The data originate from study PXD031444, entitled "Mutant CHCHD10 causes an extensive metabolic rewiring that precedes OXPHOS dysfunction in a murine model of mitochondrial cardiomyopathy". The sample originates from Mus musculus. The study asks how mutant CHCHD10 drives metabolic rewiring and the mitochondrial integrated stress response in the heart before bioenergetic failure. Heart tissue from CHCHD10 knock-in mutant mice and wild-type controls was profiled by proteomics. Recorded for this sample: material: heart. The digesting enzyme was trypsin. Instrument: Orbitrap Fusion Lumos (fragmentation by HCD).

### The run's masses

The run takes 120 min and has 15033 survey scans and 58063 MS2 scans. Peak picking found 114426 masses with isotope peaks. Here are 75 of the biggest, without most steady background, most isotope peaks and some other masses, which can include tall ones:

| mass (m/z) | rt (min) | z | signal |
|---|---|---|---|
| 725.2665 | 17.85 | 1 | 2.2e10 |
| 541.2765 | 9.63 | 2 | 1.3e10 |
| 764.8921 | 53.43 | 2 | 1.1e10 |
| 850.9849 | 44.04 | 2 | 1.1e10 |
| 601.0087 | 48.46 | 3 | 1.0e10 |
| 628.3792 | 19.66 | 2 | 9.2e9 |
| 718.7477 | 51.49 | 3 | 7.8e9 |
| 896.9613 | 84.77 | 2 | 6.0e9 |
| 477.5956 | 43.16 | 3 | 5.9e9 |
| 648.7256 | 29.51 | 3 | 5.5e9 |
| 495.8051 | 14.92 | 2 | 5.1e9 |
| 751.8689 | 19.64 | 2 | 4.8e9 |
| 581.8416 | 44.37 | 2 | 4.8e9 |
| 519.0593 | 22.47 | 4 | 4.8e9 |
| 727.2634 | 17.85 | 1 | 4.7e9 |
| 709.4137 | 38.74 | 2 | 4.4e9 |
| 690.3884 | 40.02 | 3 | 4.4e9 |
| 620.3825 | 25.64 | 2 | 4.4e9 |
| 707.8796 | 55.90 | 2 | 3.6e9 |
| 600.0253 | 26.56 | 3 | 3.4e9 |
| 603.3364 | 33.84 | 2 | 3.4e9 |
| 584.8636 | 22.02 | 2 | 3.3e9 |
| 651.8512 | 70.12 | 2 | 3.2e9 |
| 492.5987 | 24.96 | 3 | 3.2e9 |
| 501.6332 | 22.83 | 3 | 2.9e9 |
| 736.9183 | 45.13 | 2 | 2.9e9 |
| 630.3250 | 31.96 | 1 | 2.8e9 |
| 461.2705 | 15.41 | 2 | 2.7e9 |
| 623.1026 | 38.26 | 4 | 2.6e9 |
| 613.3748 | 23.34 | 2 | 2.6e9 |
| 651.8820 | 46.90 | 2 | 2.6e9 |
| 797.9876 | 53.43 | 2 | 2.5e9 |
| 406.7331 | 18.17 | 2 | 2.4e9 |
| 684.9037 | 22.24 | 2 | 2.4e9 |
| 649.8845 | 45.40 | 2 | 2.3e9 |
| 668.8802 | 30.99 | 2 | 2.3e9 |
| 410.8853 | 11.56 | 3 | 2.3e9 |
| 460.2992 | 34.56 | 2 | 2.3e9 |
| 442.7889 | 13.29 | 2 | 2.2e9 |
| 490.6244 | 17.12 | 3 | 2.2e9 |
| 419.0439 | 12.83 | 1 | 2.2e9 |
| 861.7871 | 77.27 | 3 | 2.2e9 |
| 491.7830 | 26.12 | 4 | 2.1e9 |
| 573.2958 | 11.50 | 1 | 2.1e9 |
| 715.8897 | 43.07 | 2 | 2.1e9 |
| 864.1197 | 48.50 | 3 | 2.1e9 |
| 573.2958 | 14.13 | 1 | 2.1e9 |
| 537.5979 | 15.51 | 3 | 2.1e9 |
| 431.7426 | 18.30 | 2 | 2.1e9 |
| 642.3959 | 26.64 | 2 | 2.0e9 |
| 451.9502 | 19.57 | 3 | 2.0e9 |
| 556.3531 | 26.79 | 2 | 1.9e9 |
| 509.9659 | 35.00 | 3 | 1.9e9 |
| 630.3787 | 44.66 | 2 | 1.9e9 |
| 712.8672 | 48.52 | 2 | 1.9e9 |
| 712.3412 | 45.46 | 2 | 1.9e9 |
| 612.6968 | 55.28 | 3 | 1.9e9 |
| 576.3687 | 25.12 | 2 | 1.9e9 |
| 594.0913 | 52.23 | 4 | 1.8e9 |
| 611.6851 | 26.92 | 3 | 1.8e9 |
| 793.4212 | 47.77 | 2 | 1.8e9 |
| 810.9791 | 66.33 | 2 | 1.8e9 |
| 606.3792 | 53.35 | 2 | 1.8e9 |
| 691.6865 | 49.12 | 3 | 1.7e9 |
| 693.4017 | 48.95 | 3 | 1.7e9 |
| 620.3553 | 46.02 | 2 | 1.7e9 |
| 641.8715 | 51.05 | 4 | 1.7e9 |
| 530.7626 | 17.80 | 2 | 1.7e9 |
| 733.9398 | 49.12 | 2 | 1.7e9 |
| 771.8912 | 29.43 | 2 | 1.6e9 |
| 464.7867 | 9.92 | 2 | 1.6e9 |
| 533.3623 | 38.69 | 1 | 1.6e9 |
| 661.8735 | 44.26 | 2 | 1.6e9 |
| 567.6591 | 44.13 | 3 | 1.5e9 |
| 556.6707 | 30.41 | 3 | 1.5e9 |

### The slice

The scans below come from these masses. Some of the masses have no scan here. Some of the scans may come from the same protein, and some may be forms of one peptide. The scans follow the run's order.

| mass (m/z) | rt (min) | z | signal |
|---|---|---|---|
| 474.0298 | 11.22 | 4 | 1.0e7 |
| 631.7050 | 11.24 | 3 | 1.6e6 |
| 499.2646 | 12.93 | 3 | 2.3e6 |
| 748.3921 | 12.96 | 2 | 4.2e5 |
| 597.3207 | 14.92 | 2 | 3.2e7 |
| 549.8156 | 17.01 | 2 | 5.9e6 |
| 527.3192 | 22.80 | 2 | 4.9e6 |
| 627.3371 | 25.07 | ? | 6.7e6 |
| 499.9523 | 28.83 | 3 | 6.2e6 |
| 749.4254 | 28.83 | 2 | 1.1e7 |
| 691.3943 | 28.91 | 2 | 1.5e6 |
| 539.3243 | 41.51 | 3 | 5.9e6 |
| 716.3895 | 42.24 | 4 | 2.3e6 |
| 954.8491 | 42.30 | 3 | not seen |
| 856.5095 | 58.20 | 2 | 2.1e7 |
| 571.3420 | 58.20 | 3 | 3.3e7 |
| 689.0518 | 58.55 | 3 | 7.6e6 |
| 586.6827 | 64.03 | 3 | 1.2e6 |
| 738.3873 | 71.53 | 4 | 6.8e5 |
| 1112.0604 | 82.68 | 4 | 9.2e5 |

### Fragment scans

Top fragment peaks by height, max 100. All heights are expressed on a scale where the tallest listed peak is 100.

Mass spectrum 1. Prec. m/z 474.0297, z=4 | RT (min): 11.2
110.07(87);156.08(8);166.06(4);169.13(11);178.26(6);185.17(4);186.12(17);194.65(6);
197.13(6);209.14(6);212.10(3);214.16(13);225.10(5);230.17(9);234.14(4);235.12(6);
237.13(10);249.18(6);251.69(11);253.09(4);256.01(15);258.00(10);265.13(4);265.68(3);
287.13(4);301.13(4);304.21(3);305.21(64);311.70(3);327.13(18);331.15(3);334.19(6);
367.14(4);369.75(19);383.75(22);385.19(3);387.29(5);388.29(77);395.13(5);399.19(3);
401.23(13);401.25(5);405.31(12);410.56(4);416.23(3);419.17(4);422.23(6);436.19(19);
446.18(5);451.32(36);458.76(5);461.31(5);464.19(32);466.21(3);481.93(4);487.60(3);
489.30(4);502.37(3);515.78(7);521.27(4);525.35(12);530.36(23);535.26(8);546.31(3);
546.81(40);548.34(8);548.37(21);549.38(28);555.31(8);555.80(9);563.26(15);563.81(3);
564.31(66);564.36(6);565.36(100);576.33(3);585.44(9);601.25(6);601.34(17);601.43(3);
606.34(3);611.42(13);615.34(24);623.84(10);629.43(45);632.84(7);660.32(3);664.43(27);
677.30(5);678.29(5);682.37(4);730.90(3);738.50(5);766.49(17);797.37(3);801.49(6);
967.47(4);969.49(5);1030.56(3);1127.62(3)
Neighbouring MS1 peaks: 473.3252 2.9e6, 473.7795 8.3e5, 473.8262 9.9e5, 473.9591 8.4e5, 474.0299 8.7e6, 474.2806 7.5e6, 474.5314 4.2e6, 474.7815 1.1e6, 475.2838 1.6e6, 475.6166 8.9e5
First choice: K[+304.2071]PVHPNDHVNK[+304.2071] (very likely)
Protein: Fumarate hydratase, mitochondrial (Fh, P97807)
Fragment matches: 451.32 y_1, 565.36 y_2, 664.43 y_3, 801.49 y_4, 401.25 y_4++, 458.76 y_5++, 1030.56 y_6, 515.78 y_6++, 1127.62 y_7, 564.31 y_7++, 632.84 y_8++, 422.23 y_8+++, 682.37 y_9++, 730.90 y_10++, 487.60 y_10+++, 530.36 b_2, 265.68 b_2++, 629.43 b_3, 766.49 b_4, 383.75 b_4++, 489.30 b_6++, 546.81 b_7++, 615.34 b_8++, 410.56 b_8+++, 548.34 y_2-NH3, 555.31 y_7-H2O++, 555.80 y_7-NH3++, 623.84 y_8-H2O++, 611.42 b_3-H2O, 606.34 b_8-H2O++, 405.31 a_1, 502.37 a_2, 738.50 a_4, 169.13 internal PV-CO, 197.13 internal PV, 209.14 internal VH-CO, 212.10 internal PN, 225.10 internal DH-CO, 235.12 internal HP, 237.13 internal VH, 253.09 internal DH, 327.13 internal PND, 334.19 internal PVH, 367.14 internal NDH, 464.19 internal HPND, 466.21 internal NDHV, 563.26 internal PNDHV, 677.30 internal PNDHVN, 110.07 immonium H, 305.21 whole tag

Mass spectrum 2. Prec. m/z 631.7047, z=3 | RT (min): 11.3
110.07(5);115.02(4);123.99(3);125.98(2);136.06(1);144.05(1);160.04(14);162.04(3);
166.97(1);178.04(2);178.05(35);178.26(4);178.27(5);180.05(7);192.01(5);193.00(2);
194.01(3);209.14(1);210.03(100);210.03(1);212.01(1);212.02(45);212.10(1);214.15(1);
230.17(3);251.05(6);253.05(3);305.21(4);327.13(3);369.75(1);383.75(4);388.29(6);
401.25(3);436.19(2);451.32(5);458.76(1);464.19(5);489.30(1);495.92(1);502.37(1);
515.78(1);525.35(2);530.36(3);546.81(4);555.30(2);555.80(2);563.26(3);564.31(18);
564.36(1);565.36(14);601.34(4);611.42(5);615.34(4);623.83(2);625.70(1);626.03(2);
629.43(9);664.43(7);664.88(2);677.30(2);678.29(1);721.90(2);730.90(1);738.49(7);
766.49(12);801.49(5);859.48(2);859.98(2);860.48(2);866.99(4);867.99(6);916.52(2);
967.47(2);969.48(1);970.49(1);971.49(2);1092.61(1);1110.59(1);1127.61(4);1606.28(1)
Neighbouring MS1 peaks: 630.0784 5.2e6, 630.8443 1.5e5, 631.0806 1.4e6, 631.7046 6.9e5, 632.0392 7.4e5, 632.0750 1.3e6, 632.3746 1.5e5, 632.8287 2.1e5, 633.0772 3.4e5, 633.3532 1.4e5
The same neutral mass as scan 1, at another charge and at about the same time. The peaks in common include scan 1's y_3, y_4, y_4++, y_5++, y_6++, y_7, y_7++ and y_10++.
First choice: K[+304.2071]PVHPNDHVNK[+304.2071] (very likely)
Protein: Fumarate hydratase, mitochondrial (Fh, P97807)
Fragment matches: 451.32 y_1, 565.36 y_2, 664.43 y_3, 801.49 y_4, 401.25 y_4++, 916.52 y_5, 458.76 y_5++, 515.78 y_6++, 1127.61 y_7, 564.31 y_7++, 730.90 y_10++, 530.36 b_2, 629.43 b_3, 766.49 b_4, 383.75 b_4++, 489.30 b_6++, 1092.61 b_7, 546.81 b_7++, 615.34 b_8++, 664.88 b_9++, 721.90 b_10++, 1110.59 y_7-NH3, 555.30 y_7-H2O++, 555.80 y_7-NH3++, 623.83 y_8-H2O++, 611.42 b_3-H2O, 502.37 a_2, 738.49 a_4, 625.70 parent-H2O+++, 626.03 parent-NH3+++, 327.13 internal PND, 464.19 internal HPND, 563.26 internal PNDHV, 677.30 internal PNDHVN, 110.07 immonium H, 305.21 whole tag

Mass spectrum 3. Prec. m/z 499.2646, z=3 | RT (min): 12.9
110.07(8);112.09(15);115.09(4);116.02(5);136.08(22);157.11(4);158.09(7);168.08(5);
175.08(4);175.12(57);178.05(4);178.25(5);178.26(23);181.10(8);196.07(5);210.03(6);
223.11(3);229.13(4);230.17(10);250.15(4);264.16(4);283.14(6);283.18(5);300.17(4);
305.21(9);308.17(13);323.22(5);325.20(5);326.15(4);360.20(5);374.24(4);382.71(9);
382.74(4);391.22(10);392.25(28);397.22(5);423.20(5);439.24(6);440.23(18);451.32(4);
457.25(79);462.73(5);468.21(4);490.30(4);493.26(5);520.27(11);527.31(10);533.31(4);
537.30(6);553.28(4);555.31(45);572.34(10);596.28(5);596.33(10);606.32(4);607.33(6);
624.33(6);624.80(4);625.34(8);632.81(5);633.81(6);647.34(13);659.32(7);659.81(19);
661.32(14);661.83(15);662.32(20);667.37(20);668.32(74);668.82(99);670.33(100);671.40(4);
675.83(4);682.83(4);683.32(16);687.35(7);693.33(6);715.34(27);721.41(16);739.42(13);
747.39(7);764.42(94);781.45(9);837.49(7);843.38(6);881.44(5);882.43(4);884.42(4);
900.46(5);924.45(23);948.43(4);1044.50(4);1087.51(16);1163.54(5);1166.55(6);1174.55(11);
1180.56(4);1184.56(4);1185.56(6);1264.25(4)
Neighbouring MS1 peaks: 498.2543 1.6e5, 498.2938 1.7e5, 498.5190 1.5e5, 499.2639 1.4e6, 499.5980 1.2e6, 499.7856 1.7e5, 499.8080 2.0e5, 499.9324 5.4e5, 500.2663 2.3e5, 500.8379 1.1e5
First choice: [+304.2071]-SYC[+57.0215]PARPGQR (near certain)
Protein: Heat shock 70 kDa protein 12B (Hspa12b, Q9CZJ2)
Fragment matches: 175.12 y_1, 360.20 y_3, 457.25 y_4, 229.13 y_4++, 781.45 y_7, 391.22 y_7++, 392.25 b_1, 555.31 b_2, 715.34 b_3, 520.27 b_6++, 157.11 y_1-H2O, 158.09 y_1-NH3, 439.24 y_4-H2O, 440.23 y_4-NH3, 596.33 y_5-NH3, 667.37 y_6-NH3, 764.42 y_7-NH3, 382.71 y_7-NH3++, 924.45 y_8-NH3, 462.73 y_8-NH3++, 1087.51 y_9-NH3, 537.30 b_2-H2O, 527.31 a_2, 687.35 a_3, 493.26 parent-H2O+++, 283.14 internal PGQ, 325.20 internal PAR, 607.33 internal PARPGQ, 112.09 immonium R-NH3, 136.08 immonium Y, 305.21 whole tag

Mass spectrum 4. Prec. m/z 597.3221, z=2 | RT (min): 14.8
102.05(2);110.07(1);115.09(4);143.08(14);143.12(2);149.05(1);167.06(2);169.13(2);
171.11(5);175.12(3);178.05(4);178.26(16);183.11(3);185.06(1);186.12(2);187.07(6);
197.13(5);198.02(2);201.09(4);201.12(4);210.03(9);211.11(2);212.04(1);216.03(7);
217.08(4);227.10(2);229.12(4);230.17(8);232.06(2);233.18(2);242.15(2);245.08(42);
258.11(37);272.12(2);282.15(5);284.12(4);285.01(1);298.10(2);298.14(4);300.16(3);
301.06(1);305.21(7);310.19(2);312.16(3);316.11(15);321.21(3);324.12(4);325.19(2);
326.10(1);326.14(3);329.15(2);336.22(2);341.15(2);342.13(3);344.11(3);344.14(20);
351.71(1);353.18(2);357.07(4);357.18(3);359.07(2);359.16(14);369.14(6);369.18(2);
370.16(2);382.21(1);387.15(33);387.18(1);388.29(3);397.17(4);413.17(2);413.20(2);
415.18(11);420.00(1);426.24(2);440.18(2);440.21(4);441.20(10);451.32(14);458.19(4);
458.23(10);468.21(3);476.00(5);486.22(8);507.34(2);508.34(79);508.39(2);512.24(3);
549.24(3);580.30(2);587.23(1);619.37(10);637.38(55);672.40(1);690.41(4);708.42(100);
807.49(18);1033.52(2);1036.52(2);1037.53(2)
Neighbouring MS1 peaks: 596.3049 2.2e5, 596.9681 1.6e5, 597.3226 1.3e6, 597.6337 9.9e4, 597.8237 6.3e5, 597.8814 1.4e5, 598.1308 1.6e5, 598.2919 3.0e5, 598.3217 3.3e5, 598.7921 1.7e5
First choice: AADEVAEGK[+304.2071] (near certain)
Protein: Fumarate hydratase, mitochondrial (Fh, P97807)
Fragment matches: 451.32 y_1, 508.34 y_2, 637.38 y_3, 708.42 y_4, 807.49 y_5, 143.08 b_2, 258.11 b_3, 387.15 b_4, 486.22 b_5, 619.37 y_3-H2O, 690.41 y_4-H2O, 369.14 b_4-H2O, 468.21 b_5-H2O, 115.09 a_2, 359.16 a_4, 458.23 a_5, 143.12 internal VA-CO, 171.11 internal VA, 187.07 internal AD, 201.09 internal AE, 201.12 internal EV-CO, 211.11 internal EV-H2O, 217.08 internal DE-CO, 229.12 internal EV, 245.08 internal DE, 282.15 internal EVA-H2O, 298.10 internal ADE-H2O, 300.16 internal EVA, 316.11 internal ADE, 326.14 internal DEV-H2O, 344.14 internal DEV, 357.18 internal VAEG, 415.18 internal ADEV, 102.05 immonium E, 305.21 whole tag

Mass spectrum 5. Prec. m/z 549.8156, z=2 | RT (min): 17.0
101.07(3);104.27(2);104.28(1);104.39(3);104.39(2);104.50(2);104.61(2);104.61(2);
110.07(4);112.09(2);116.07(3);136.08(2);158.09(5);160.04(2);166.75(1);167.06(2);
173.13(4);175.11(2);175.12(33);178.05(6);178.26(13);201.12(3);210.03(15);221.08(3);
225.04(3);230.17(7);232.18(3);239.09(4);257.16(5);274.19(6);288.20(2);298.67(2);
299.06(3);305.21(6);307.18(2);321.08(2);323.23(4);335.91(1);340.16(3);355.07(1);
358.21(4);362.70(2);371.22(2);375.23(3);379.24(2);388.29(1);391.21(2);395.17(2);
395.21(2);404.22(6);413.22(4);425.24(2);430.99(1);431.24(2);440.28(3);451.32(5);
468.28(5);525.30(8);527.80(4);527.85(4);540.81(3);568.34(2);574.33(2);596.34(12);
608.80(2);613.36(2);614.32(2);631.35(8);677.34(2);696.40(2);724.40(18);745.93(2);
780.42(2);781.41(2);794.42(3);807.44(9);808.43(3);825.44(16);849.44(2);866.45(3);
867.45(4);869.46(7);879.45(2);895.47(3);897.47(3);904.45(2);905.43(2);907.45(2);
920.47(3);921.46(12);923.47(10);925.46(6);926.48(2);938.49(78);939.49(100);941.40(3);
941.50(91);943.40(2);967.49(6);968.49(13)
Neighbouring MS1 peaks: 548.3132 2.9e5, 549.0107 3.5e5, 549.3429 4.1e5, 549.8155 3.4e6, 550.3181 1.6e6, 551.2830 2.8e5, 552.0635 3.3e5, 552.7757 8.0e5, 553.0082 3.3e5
First choice: [+304.2071]-YGAQTVR (near certain)
Protein: Fumarate hydratase, mitochondrial (Fh, P97807)
Fragment matches: 175.12 y_1, 274.19 y_2, 375.23 y_3, 574.33 y_5, 631.35 y_6, 468.28 b_1, 525.30 b_2, 596.34 b_3, 724.40 b_4, 825.44 b_5, 158.09 y_1-NH3, 257.16 y_2-NH3, 358.21 y_3-NH3, 614.32 y_6-NH3, 807.44 b_5-H2O, 808.43 b_5-NH3, 440.28 a_1, 568.34 a_3, 696.40 a_4, 540.81 parent-H2O++, 101.07 immonium Q, 112.09 immonium R-NH3, 136.08 immonium Y, 305.21 whole tag

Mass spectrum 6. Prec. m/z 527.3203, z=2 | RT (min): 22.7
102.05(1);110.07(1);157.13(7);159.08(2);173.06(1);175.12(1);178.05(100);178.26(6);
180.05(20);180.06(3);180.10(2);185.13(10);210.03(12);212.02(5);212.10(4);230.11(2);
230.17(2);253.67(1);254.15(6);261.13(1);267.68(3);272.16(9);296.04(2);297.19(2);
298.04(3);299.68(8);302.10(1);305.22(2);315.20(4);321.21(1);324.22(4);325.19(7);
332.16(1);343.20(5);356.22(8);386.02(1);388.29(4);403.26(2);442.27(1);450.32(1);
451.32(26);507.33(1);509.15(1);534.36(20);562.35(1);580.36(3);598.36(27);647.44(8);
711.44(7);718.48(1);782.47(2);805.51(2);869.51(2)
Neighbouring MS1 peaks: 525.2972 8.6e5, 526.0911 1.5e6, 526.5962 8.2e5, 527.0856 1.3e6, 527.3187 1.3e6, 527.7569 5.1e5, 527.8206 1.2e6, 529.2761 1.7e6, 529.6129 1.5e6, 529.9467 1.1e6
First choice: IASAIM[+15.9949]K[+304.2071] (near certain)
Protein: Fumarate hydratase, mitochondrial (Fh, P97807)
Fragment matches: 451.32 y_1, 598.36 y_2, 711.44 y_3, 782.47 y_4, 869.51 y_5, 185.13 b_2, 272.16 b_3, 343.20 b_4, 534.36 y_2-CH4SO, 647.44 y_3-CH4SO, 718.48 y_4-CH4SO, 805.51 y_5-CH4SO, 254.15 b_3-H2O, 325.19 b_4-H2O, 157.13 a_2, 315.20 a_4, 212.10 internal ASA-H2O, 230.11 internal ASA, 332.16 internal AIM[+15.9949], 305.22 whole tag

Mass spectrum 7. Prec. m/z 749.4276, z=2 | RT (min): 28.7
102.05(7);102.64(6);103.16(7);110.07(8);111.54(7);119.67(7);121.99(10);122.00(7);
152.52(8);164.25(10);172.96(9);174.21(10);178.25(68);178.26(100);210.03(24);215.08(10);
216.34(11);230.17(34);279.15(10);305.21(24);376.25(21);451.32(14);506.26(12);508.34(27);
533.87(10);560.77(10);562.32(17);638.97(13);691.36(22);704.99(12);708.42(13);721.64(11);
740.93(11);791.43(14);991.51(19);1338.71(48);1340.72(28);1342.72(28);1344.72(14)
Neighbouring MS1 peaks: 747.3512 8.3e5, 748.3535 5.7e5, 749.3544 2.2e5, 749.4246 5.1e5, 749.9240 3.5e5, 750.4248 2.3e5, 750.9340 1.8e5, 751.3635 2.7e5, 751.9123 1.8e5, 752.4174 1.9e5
Against scan 4, the neutral mass is about 304.21 Da heavier. Shared peaks include that scan's y_1, y_2 and y_4. Shifted by that mass: that scan's b_3 to 562.32, b_4 to 691.36.
First choice: [+304.2071]-AADEVAEGK[+304.2071] (near certain)
Protein: Fumarate hydratase, mitochondrial (Fh, P97807)
Fragment matches: 451.32 y_1, 508.34 y_2, 708.42 y_4, 376.25 b_1, 562.32 b_3, 691.36 b_4, 102.05 immonium E, 305.21 whole tag

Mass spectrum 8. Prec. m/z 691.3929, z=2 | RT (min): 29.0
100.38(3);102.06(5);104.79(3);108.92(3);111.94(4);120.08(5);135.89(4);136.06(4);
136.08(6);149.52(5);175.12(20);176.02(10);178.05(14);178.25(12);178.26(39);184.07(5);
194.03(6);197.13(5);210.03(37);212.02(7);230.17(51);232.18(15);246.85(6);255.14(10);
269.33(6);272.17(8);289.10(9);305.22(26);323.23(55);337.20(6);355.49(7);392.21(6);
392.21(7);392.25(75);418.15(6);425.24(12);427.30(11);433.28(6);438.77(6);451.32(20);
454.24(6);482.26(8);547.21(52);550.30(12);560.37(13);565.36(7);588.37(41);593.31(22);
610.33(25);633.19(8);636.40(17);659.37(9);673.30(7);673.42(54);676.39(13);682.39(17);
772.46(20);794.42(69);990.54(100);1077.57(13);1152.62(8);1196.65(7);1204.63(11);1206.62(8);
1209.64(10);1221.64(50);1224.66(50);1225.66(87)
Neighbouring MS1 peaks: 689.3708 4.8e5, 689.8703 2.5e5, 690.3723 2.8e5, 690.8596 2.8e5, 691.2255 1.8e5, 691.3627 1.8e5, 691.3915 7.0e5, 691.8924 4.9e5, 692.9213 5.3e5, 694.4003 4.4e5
First choice: [+304.2071]-SPVPSPPGSPR (near certain)
Protein: Heat shock 70 kDa protein 12B (Hspa12b, Q9CZJ2)
Fragment matches: 175.12 y_1, 272.17 y_2, 610.33 y_6, 794.42 y_8, 990.54 y_10, 392.25 b_1, 588.37 b_3, 772.46 b_5, 255.14 y_2-NH3, 593.31 y_6-NH3, 560.37 a_3, 682.39 parent-H2O++, 305.22 whole tag

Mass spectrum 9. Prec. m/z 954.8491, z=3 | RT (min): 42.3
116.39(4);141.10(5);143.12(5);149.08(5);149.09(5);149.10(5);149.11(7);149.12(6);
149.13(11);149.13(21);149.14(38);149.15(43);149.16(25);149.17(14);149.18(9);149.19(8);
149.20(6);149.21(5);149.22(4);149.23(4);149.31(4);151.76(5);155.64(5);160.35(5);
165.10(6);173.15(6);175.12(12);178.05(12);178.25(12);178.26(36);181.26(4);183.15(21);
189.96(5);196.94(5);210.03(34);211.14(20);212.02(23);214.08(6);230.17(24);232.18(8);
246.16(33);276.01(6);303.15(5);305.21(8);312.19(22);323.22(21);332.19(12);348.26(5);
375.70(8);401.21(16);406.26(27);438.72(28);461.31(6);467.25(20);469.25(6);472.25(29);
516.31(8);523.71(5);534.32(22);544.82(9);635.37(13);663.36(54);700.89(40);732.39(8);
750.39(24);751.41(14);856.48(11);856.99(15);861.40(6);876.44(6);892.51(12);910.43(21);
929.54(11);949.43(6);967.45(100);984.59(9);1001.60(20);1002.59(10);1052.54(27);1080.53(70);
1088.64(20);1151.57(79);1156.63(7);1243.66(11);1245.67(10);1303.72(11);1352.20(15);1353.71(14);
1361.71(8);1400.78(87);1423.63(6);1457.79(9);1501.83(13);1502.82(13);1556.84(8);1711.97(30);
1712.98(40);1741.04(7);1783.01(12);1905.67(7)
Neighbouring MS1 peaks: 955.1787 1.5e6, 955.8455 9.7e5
First choice: [+304.2071]-TQESC[+57.0215]GIAPLTPSQSPK[+304.2071]PEAR (near certain)
Protein: Heat shock 70 kDa protein 12B (Hspa12b, Q9CZJ2)
Fragment matches: 175.12 y_1, 246.16 y_2, 472.25 y_4, 1001.60 y_6, 1088.64 y_7, 544.82 y_7++, 1303.72 y_9, 1400.78 y_10, 700.89 y_10++, 1501.83 y_11, 751.41 y_11++, 1711.97 y_13, 856.48 y_13++, 1783.01 y_14, 406.26 b_1, 534.32 b_2, 663.36 b_3, 750.39 b_4, 910.43 b_5, 967.45 b_6, 1080.53 b_7, 1151.57 b_8, 1361.71 b_10, 516.31 b_2-H2O, 732.39 b_4-H2O, 949.43 b_6-H2O, 635.37 a_3, 1052.54 a_7, 183.15 internal PL-CO, 211.14 internal PL, 312.19 internal PLT, 305.21 whole tag, 856.99 y_13++ M+1, 1502.82 y_11 M+1, 1712.98 y_13 M+1

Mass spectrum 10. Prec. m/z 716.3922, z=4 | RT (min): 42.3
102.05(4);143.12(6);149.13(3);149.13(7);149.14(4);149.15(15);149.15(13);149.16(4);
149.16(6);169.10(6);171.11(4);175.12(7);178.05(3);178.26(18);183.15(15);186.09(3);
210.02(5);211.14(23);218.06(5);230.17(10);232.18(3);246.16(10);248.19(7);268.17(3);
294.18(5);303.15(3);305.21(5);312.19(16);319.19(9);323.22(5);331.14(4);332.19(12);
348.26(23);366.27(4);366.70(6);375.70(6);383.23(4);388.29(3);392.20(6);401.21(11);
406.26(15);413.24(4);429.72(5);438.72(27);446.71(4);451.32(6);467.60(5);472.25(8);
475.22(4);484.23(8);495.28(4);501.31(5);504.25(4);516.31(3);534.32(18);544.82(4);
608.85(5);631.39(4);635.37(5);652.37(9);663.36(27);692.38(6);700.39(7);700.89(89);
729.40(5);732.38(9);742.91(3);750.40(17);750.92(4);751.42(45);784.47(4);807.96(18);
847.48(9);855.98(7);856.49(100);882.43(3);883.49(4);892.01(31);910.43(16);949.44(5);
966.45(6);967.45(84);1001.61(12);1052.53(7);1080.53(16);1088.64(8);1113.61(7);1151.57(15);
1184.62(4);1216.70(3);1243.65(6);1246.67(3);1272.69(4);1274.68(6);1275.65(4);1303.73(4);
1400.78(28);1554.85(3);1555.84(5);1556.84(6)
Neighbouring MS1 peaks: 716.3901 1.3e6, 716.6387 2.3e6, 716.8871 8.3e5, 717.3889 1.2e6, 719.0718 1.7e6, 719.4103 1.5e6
The same neutral mass as scan 9, at another charge and at about the same time. Shared peaks include that scan's y_6, y_7, y_7++, y_9, y_10, y_10++, y_11++ and y_13++.
First choice: [+304.2071]-TQESC[+57.0215]GIAPLTPSQSPK[+304.2071]PEAR (very likely)
Protein: Heat shock 70 kDa protein 12B (Hspa12b, Q9CZJ2)
Fragment matches: 175.12 y_1, 246.16 y_2, 472.25 y_4, 1001.61 y_6, 501.31 y_6++, 1088.64 y_7, 544.82 y_7++, 1216.70 y_8, 608.85 y_8++, 1303.73 y_9, 652.37 y_9++, 1400.78 y_10, 700.89 y_10++, 467.60 y_10+++, 751.42 y_11++, 807.96 y_12++, 856.49 y_13++, 892.01 y_14++, 406.26 b_1, 534.32 b_2, 663.36 b_3, 750.40 b_4, 910.43 b_5, 967.45 b_6, 1080.53 b_7, 1151.57 b_8, 692.38 y_10-NH3++, 742.91 y_11-NH3++, 847.48 y_13-H2O++, 883.49 y_14-NH3++, 516.31 b_2-H2O, 732.38 b_4-H2O, 949.44 b_6-H2O, 635.37 a_3, 882.43 a_5, 1052.53 a_7, 143.12 internal GI-CO, 169.10 internal AP, 171.11 internal GI, 183.15 internal PL-CO, 211.14 internal PL, 218.06 internal C[+57.0215]G, 294.18 internal PLT-H2O, 312.19 internal PLT, 331.14 internal C[+57.0215]GI, 383.23 internal APLT, 102.05 immonium E, 305.21 whole tag

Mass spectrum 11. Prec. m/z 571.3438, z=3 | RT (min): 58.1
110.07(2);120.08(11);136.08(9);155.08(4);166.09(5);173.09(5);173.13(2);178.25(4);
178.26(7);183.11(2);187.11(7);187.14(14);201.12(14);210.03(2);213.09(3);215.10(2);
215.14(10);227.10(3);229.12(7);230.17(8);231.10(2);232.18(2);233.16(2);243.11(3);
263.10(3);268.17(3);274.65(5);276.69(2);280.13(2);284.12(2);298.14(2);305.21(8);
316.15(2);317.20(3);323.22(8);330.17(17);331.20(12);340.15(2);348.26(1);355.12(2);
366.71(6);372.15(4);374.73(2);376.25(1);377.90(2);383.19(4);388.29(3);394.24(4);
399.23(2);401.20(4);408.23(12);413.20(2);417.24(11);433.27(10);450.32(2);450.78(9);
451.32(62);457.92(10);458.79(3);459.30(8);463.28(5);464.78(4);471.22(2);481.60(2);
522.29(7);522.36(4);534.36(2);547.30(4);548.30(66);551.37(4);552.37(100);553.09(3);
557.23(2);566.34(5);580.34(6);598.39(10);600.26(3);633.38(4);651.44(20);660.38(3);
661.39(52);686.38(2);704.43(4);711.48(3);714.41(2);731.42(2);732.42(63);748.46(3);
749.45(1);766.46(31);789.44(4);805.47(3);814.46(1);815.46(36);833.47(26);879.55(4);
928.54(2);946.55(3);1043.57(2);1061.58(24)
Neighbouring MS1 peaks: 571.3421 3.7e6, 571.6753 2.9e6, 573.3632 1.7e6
First choice: [+304.2071]-QDLATLDVTK[+304.2071] (near certain)
Protein: Eukaryotic translation initiation factor 2 subunit 3, X-linked (Eif2s3x, Q9Z0N1) (or a close relative)
Fragment matches: 451.32 y_1, 552.37 y_2, 276.69 y_2++, 651.44 y_3, 766.46 y_4, 879.55 y_5, 433.27 b_1, 548.30 b_2, 661.39 b_3, 732.42 b_4, 833.47 b_5, 946.55 b_6, 1061.58 b_7, 534.36 y_2-H2O, 374.73 y_4-H2O++, 714.41 b_4-H2O, 815.46 b_5-H2O, 928.54 b_6-H2O, 1043.57 b_7-H2O, 704.43 a_4, 805.47 a_5, 155.08 internal AT-H2O, 173.09 internal AT, 173.13 internal VT-CO, 183.11 internal VT-H2O, 187.11 internal DV-CO, 187.14 internal TL-CO, 201.12 internal VT, 215.10 internal DV, 215.14 internal TL, 229.12 internal DL, 298.14 internal DVT-H2O, 316.15 internal DVT, 330.17 internal TLD, 401.20 internal DLAT, 305.21 whole tag

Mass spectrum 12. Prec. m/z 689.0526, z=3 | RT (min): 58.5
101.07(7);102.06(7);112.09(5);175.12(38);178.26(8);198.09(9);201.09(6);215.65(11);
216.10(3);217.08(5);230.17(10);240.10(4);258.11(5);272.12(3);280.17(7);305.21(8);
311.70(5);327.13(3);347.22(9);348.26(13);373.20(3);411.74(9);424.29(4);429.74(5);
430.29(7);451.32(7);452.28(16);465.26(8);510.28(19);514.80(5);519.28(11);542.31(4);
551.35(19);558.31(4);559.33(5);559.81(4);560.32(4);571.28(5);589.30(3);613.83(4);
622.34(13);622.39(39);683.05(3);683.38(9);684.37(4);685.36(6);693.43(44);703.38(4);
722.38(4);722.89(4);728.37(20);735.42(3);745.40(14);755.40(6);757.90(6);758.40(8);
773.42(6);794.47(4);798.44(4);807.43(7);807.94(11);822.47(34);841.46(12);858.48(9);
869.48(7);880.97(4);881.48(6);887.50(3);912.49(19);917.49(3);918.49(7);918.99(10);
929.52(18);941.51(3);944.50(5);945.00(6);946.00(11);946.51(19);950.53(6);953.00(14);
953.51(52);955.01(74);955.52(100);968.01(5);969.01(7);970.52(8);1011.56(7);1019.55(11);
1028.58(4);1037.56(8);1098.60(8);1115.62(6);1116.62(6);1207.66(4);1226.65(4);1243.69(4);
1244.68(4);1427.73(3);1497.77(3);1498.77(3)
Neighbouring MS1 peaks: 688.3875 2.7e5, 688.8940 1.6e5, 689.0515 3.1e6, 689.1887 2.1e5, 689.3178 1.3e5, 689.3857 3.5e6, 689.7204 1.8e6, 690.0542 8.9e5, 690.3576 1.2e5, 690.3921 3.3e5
First choice: [+304.2071]-FVAAEQSVALGEEVRR (near certain)
Protein: Heat shock 70 kDa protein 12B (Hspa12b, Q9CZJ2)
Fragment matches: 175.12 y_1, 430.29 y_3, 215.65 y_3++, 559.33 y_4, 280.17 y_4++, 745.40 y_6, 373.20 y_6++, 858.48 y_7, 429.74 y_7++, 929.52 y_8, 465.26 y_8++, 1028.58 y_9, 514.80 y_9++, 1115.62 y_10, 558.31 y_10++, 1243.69 y_11, 622.34 y_11++, 722.38 y_13++, 757.90 y_14++, 807.43 y_15++, 452.28 b_1, 551.35 b_2, 622.39 b_3, 693.43 b_4, 822.47 b_5, 950.53 b_6, 1037.56 b_7, 1207.66 b_9, 542.31 y_4-NH3, 728.37 y_6-NH3, 841.46 y_7-NH3, 912.49 y_8-NH3, 1011.56 y_9-NH3, 1098.60 y_10-NH3, 1226.65 y_11-NH3, 613.83 y_11-NH3++, 1497.77 y_14-NH3, 1019.55 b_7-H2O, 424.29 a_1, 794.47 a_5, 683.05 parent-H2O+++, 198.09 internal QS-H2O, 201.09 internal AE, 216.10 internal QS, 240.10 internal EQ-H2O, 258.11 internal EQ, 272.12 internal AAE, 101.07 immonium Q, 102.06 immonium E, 112.09 immonium R-NH3, 305.21 whole tag, 722.89 y_13++ M+1, 758.40 y_14++ M+1, 807.94 y_15++ M+1, 1116.62 y_10 M+1, 1498.77 y_14-NH3 M+1

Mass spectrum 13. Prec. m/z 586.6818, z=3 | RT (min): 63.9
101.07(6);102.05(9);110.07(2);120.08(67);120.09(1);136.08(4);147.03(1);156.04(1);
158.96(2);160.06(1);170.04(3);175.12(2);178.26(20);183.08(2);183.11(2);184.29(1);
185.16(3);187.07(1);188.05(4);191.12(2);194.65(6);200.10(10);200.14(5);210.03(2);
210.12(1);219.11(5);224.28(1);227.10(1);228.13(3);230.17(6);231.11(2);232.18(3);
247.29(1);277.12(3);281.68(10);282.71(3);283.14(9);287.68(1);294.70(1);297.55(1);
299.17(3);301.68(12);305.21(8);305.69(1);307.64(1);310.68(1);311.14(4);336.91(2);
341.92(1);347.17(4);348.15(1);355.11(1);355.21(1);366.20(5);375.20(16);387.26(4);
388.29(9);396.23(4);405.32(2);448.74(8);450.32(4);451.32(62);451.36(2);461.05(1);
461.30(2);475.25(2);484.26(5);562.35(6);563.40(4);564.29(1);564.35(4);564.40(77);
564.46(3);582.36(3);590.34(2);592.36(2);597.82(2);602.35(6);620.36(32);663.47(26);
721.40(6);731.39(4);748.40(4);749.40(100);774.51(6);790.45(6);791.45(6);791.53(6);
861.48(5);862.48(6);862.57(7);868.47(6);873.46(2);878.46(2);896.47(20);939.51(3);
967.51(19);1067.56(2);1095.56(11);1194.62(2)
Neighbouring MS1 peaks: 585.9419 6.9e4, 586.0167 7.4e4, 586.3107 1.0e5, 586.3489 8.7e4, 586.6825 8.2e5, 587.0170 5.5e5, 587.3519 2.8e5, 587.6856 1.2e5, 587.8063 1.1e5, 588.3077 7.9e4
First choice: [+304.2071]-SK[+100.0160]EFAQVIK[+304.2071] (very likely)
Protein: Fumarate hydratase, mitochondrial (Fh, P97807)
Fragment matches: 451.32 y_1, 564.40 y_2, 282.71 y_2++, 663.47 y_3, 791.53 y_4, 862.57 y_5, 620.36 b_2, 310.68 b_2++, 749.40 b_3, 375.20 b_3++, 896.47 b_4, 448.74 b_4++, 967.51 b_5, 484.26 b_5++, 1095.56 b_6, 1194.62 b_7, 597.82 b_7++, 774.51 y_4-NH3, 602.35 b_2-H2O, 301.68 b_2-H2O++, 731.39 b_3-H2O, 366.20 b_3-H2O++, 878.46 b_4-H2O, 475.25 b_5-H2O++, 592.36 a_2, 721.40 a_3, 868.47 a_4, 939.51 a_5, 1067.56 a_6, 191.12 internal FA-CO, 200.10 internal AQ, 200.14 internal QV-CO, 219.11 internal FA, 228.13 internal QV, 277.12 internal EF, 299.17 internal AQV, 347.17 internal FAQ, 348.15 internal EFA, 101.07 immonium Q, 102.05 immonium E, 120.08 immonium F, 305.21 whole tag

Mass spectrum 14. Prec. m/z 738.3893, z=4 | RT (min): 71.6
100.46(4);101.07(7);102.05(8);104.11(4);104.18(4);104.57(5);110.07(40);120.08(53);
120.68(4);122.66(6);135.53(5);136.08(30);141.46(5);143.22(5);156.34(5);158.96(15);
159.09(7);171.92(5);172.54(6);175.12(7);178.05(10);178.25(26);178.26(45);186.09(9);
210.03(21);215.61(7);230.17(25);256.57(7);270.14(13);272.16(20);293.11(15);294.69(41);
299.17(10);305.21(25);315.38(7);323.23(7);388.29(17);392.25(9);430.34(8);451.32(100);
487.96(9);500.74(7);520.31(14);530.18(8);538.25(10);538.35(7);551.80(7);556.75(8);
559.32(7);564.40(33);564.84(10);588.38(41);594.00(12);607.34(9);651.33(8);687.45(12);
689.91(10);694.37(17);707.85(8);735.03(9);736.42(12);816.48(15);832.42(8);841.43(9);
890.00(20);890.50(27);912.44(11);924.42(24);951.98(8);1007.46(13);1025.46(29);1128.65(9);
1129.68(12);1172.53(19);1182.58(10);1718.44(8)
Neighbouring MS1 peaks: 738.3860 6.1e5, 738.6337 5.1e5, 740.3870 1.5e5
First choice: [+304.2071]-SQSSN[+0.9840]DTFPTAMHIAAAVEVHK[+304.2071] (very likely)
Protein: Fumarate hydratase, mitochondrial (Fh, P97807)
Fragment matches: 451.32 y_1, 588.38 y_2, 294.69 y_2++, 687.45 y_3, 816.48 y_4, 1128.65 y_8, 564.84 y_8++, 689.91 y_10++, 890.00 y_14++, 392.25 b_1, 520.31 b_2, 607.34 b_3, 694.37 b_4, 924.42 b_6, 1025.46 b_7, 1172.53 b_8, 1007.46 b_7-H2O, 270.14 internal PTA, 538.25 internal PTAMH, 651.33 internal PTAMHI, 101.07 immonium Q, 102.05 immonium E, 110.07 immonium H, 120.08 immonium F, 305.21 whole tag, 890.50 y_14++ M+1

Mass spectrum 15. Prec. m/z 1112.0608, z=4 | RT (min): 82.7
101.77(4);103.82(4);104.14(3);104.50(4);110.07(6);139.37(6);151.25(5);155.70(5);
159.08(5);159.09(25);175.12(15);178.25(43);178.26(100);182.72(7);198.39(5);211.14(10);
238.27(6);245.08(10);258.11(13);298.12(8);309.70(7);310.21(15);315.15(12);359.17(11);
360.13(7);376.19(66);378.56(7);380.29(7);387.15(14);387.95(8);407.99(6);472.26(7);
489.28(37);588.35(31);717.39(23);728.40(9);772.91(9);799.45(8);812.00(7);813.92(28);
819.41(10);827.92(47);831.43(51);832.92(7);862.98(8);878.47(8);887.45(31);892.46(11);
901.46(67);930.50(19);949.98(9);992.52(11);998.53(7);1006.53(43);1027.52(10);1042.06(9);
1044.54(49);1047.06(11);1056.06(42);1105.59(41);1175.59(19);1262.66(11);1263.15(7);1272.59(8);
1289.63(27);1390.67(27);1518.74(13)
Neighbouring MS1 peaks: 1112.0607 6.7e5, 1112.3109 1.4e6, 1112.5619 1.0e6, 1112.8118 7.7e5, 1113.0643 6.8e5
First choice: AADEVAEGK[+304.2071]LNDHFPLVVWQTGSGTQTNMNVNEVISNR (near certain)
Protein: Fumarate hydratase, mitochondrial (Fh, P97807)
Fragment matches: 175.12 y_1, 376.19 y_3, 489.28 y_4, 588.35 y_5, 717.39 y_6, 831.43 y_7, 930.50 y_8, 1044.54 y_9, 1175.59 y_10, 1289.63 y_11, 1390.67 y_12, 1518.74 y_13, 258.11 b_3, 387.15 b_4, 827.92 b_13++, 901.46 b_14++, 949.98 b_15++, 1006.53 b_16++, 1056.06 b_17++, 1105.59 b_18++, 1262.66 b_20++, 359.17 y_3-NH3, 472.26 y_4-NH3, 1027.52 y_9-NH3, 819.41 b_13-NH3++, 892.46 b_14-H2O++, 1047.06 b_17-H2O++, 159.08 internal TG, 211.14 internal PL, 245.08 internal DE, 310.21 internal PLV, 315.15 internal WQ, 110.07 immonium H, 159.09 immonium W

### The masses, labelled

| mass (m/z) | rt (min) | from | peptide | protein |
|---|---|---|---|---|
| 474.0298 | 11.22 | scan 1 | K[+304.2071]PVHPNDHVNK[+304.2071] | Fh |
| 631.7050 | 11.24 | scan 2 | K[+304.2071]PVHPNDHVNK[+304.2071] | Fh |
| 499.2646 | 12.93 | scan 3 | [+304.2071]-SYC[+57.0215]PARPGQR | Hspa12b |
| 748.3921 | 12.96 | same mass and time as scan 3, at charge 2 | [+304.2071]-SYC[+57.0215]PARPGQR | Hspa12b |
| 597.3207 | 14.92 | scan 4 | AADEVAEGK[+304.2071] | Fh |
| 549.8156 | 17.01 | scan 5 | [+304.2071]-YGAQTVR | Fh |
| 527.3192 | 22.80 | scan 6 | IASAIM[+15.9949]K[+304.2071] | Fh |
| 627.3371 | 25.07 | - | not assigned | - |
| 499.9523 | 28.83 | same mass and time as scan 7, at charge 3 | [+304.2071]-AADEVAEGK[+304.2071] | Fh |
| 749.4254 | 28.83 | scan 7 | [+304.2071]-AADEVAEGK[+304.2071] | Fh |
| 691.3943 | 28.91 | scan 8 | [+304.2071]-SPVPSPPGSPR | Hspa12b |
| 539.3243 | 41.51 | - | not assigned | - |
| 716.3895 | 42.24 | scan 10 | [+304.2071]-TQESC[+57.0215]GIAPLTPSQSPK[+304.2071]PEAR | Hspa12b |
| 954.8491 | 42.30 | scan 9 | [+304.2071]-TQESC[+57.0215]GIAPLTPSQSPK[+304.2071]PEAR | Hspa12b |
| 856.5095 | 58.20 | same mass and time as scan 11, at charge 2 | [+304.2071]-QDLATLDVTK[+304.2071] | Eif2s3x (or a close relative) |
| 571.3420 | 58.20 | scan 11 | [+304.2071]-QDLATLDVTK[+304.2071] | Eif2s3x (or a close relative) |
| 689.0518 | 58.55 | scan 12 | [+304.2071]-FVAAEQSVALGEEVRR | Hspa12b |
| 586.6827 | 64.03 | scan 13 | [+304.2071]-SK[+100.0160]EFAQVIK[+304.2071] | Fh |
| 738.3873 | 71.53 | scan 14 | [+304.2071]-SQSSN[+0.9840]DTFPTAMHIAAAVEVHK[+304.2071] | Fh |
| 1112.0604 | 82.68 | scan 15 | AADEVAEGK[+304.2071]LNDHFPLVVWQTGSGTQTNMNVNEVISNR | Fh |

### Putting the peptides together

- Scans 1, 2, 4, 5, 6, 7, 13, 14 and 15: 7 peptides of Fumarate hydratase, mitochondrial (Fh, P97807). These scans cover residues 65-71, 113-157, 170-202 and 219-227 of its 507 residues.
- Scans 3, 8, 9, 10 and 12: 4 peptides of Heat shock 70 kDa protein 12B (Hspa12b, Q9CZJ2). These scans cover residues 21-52 and 577-602 of its 685 residues.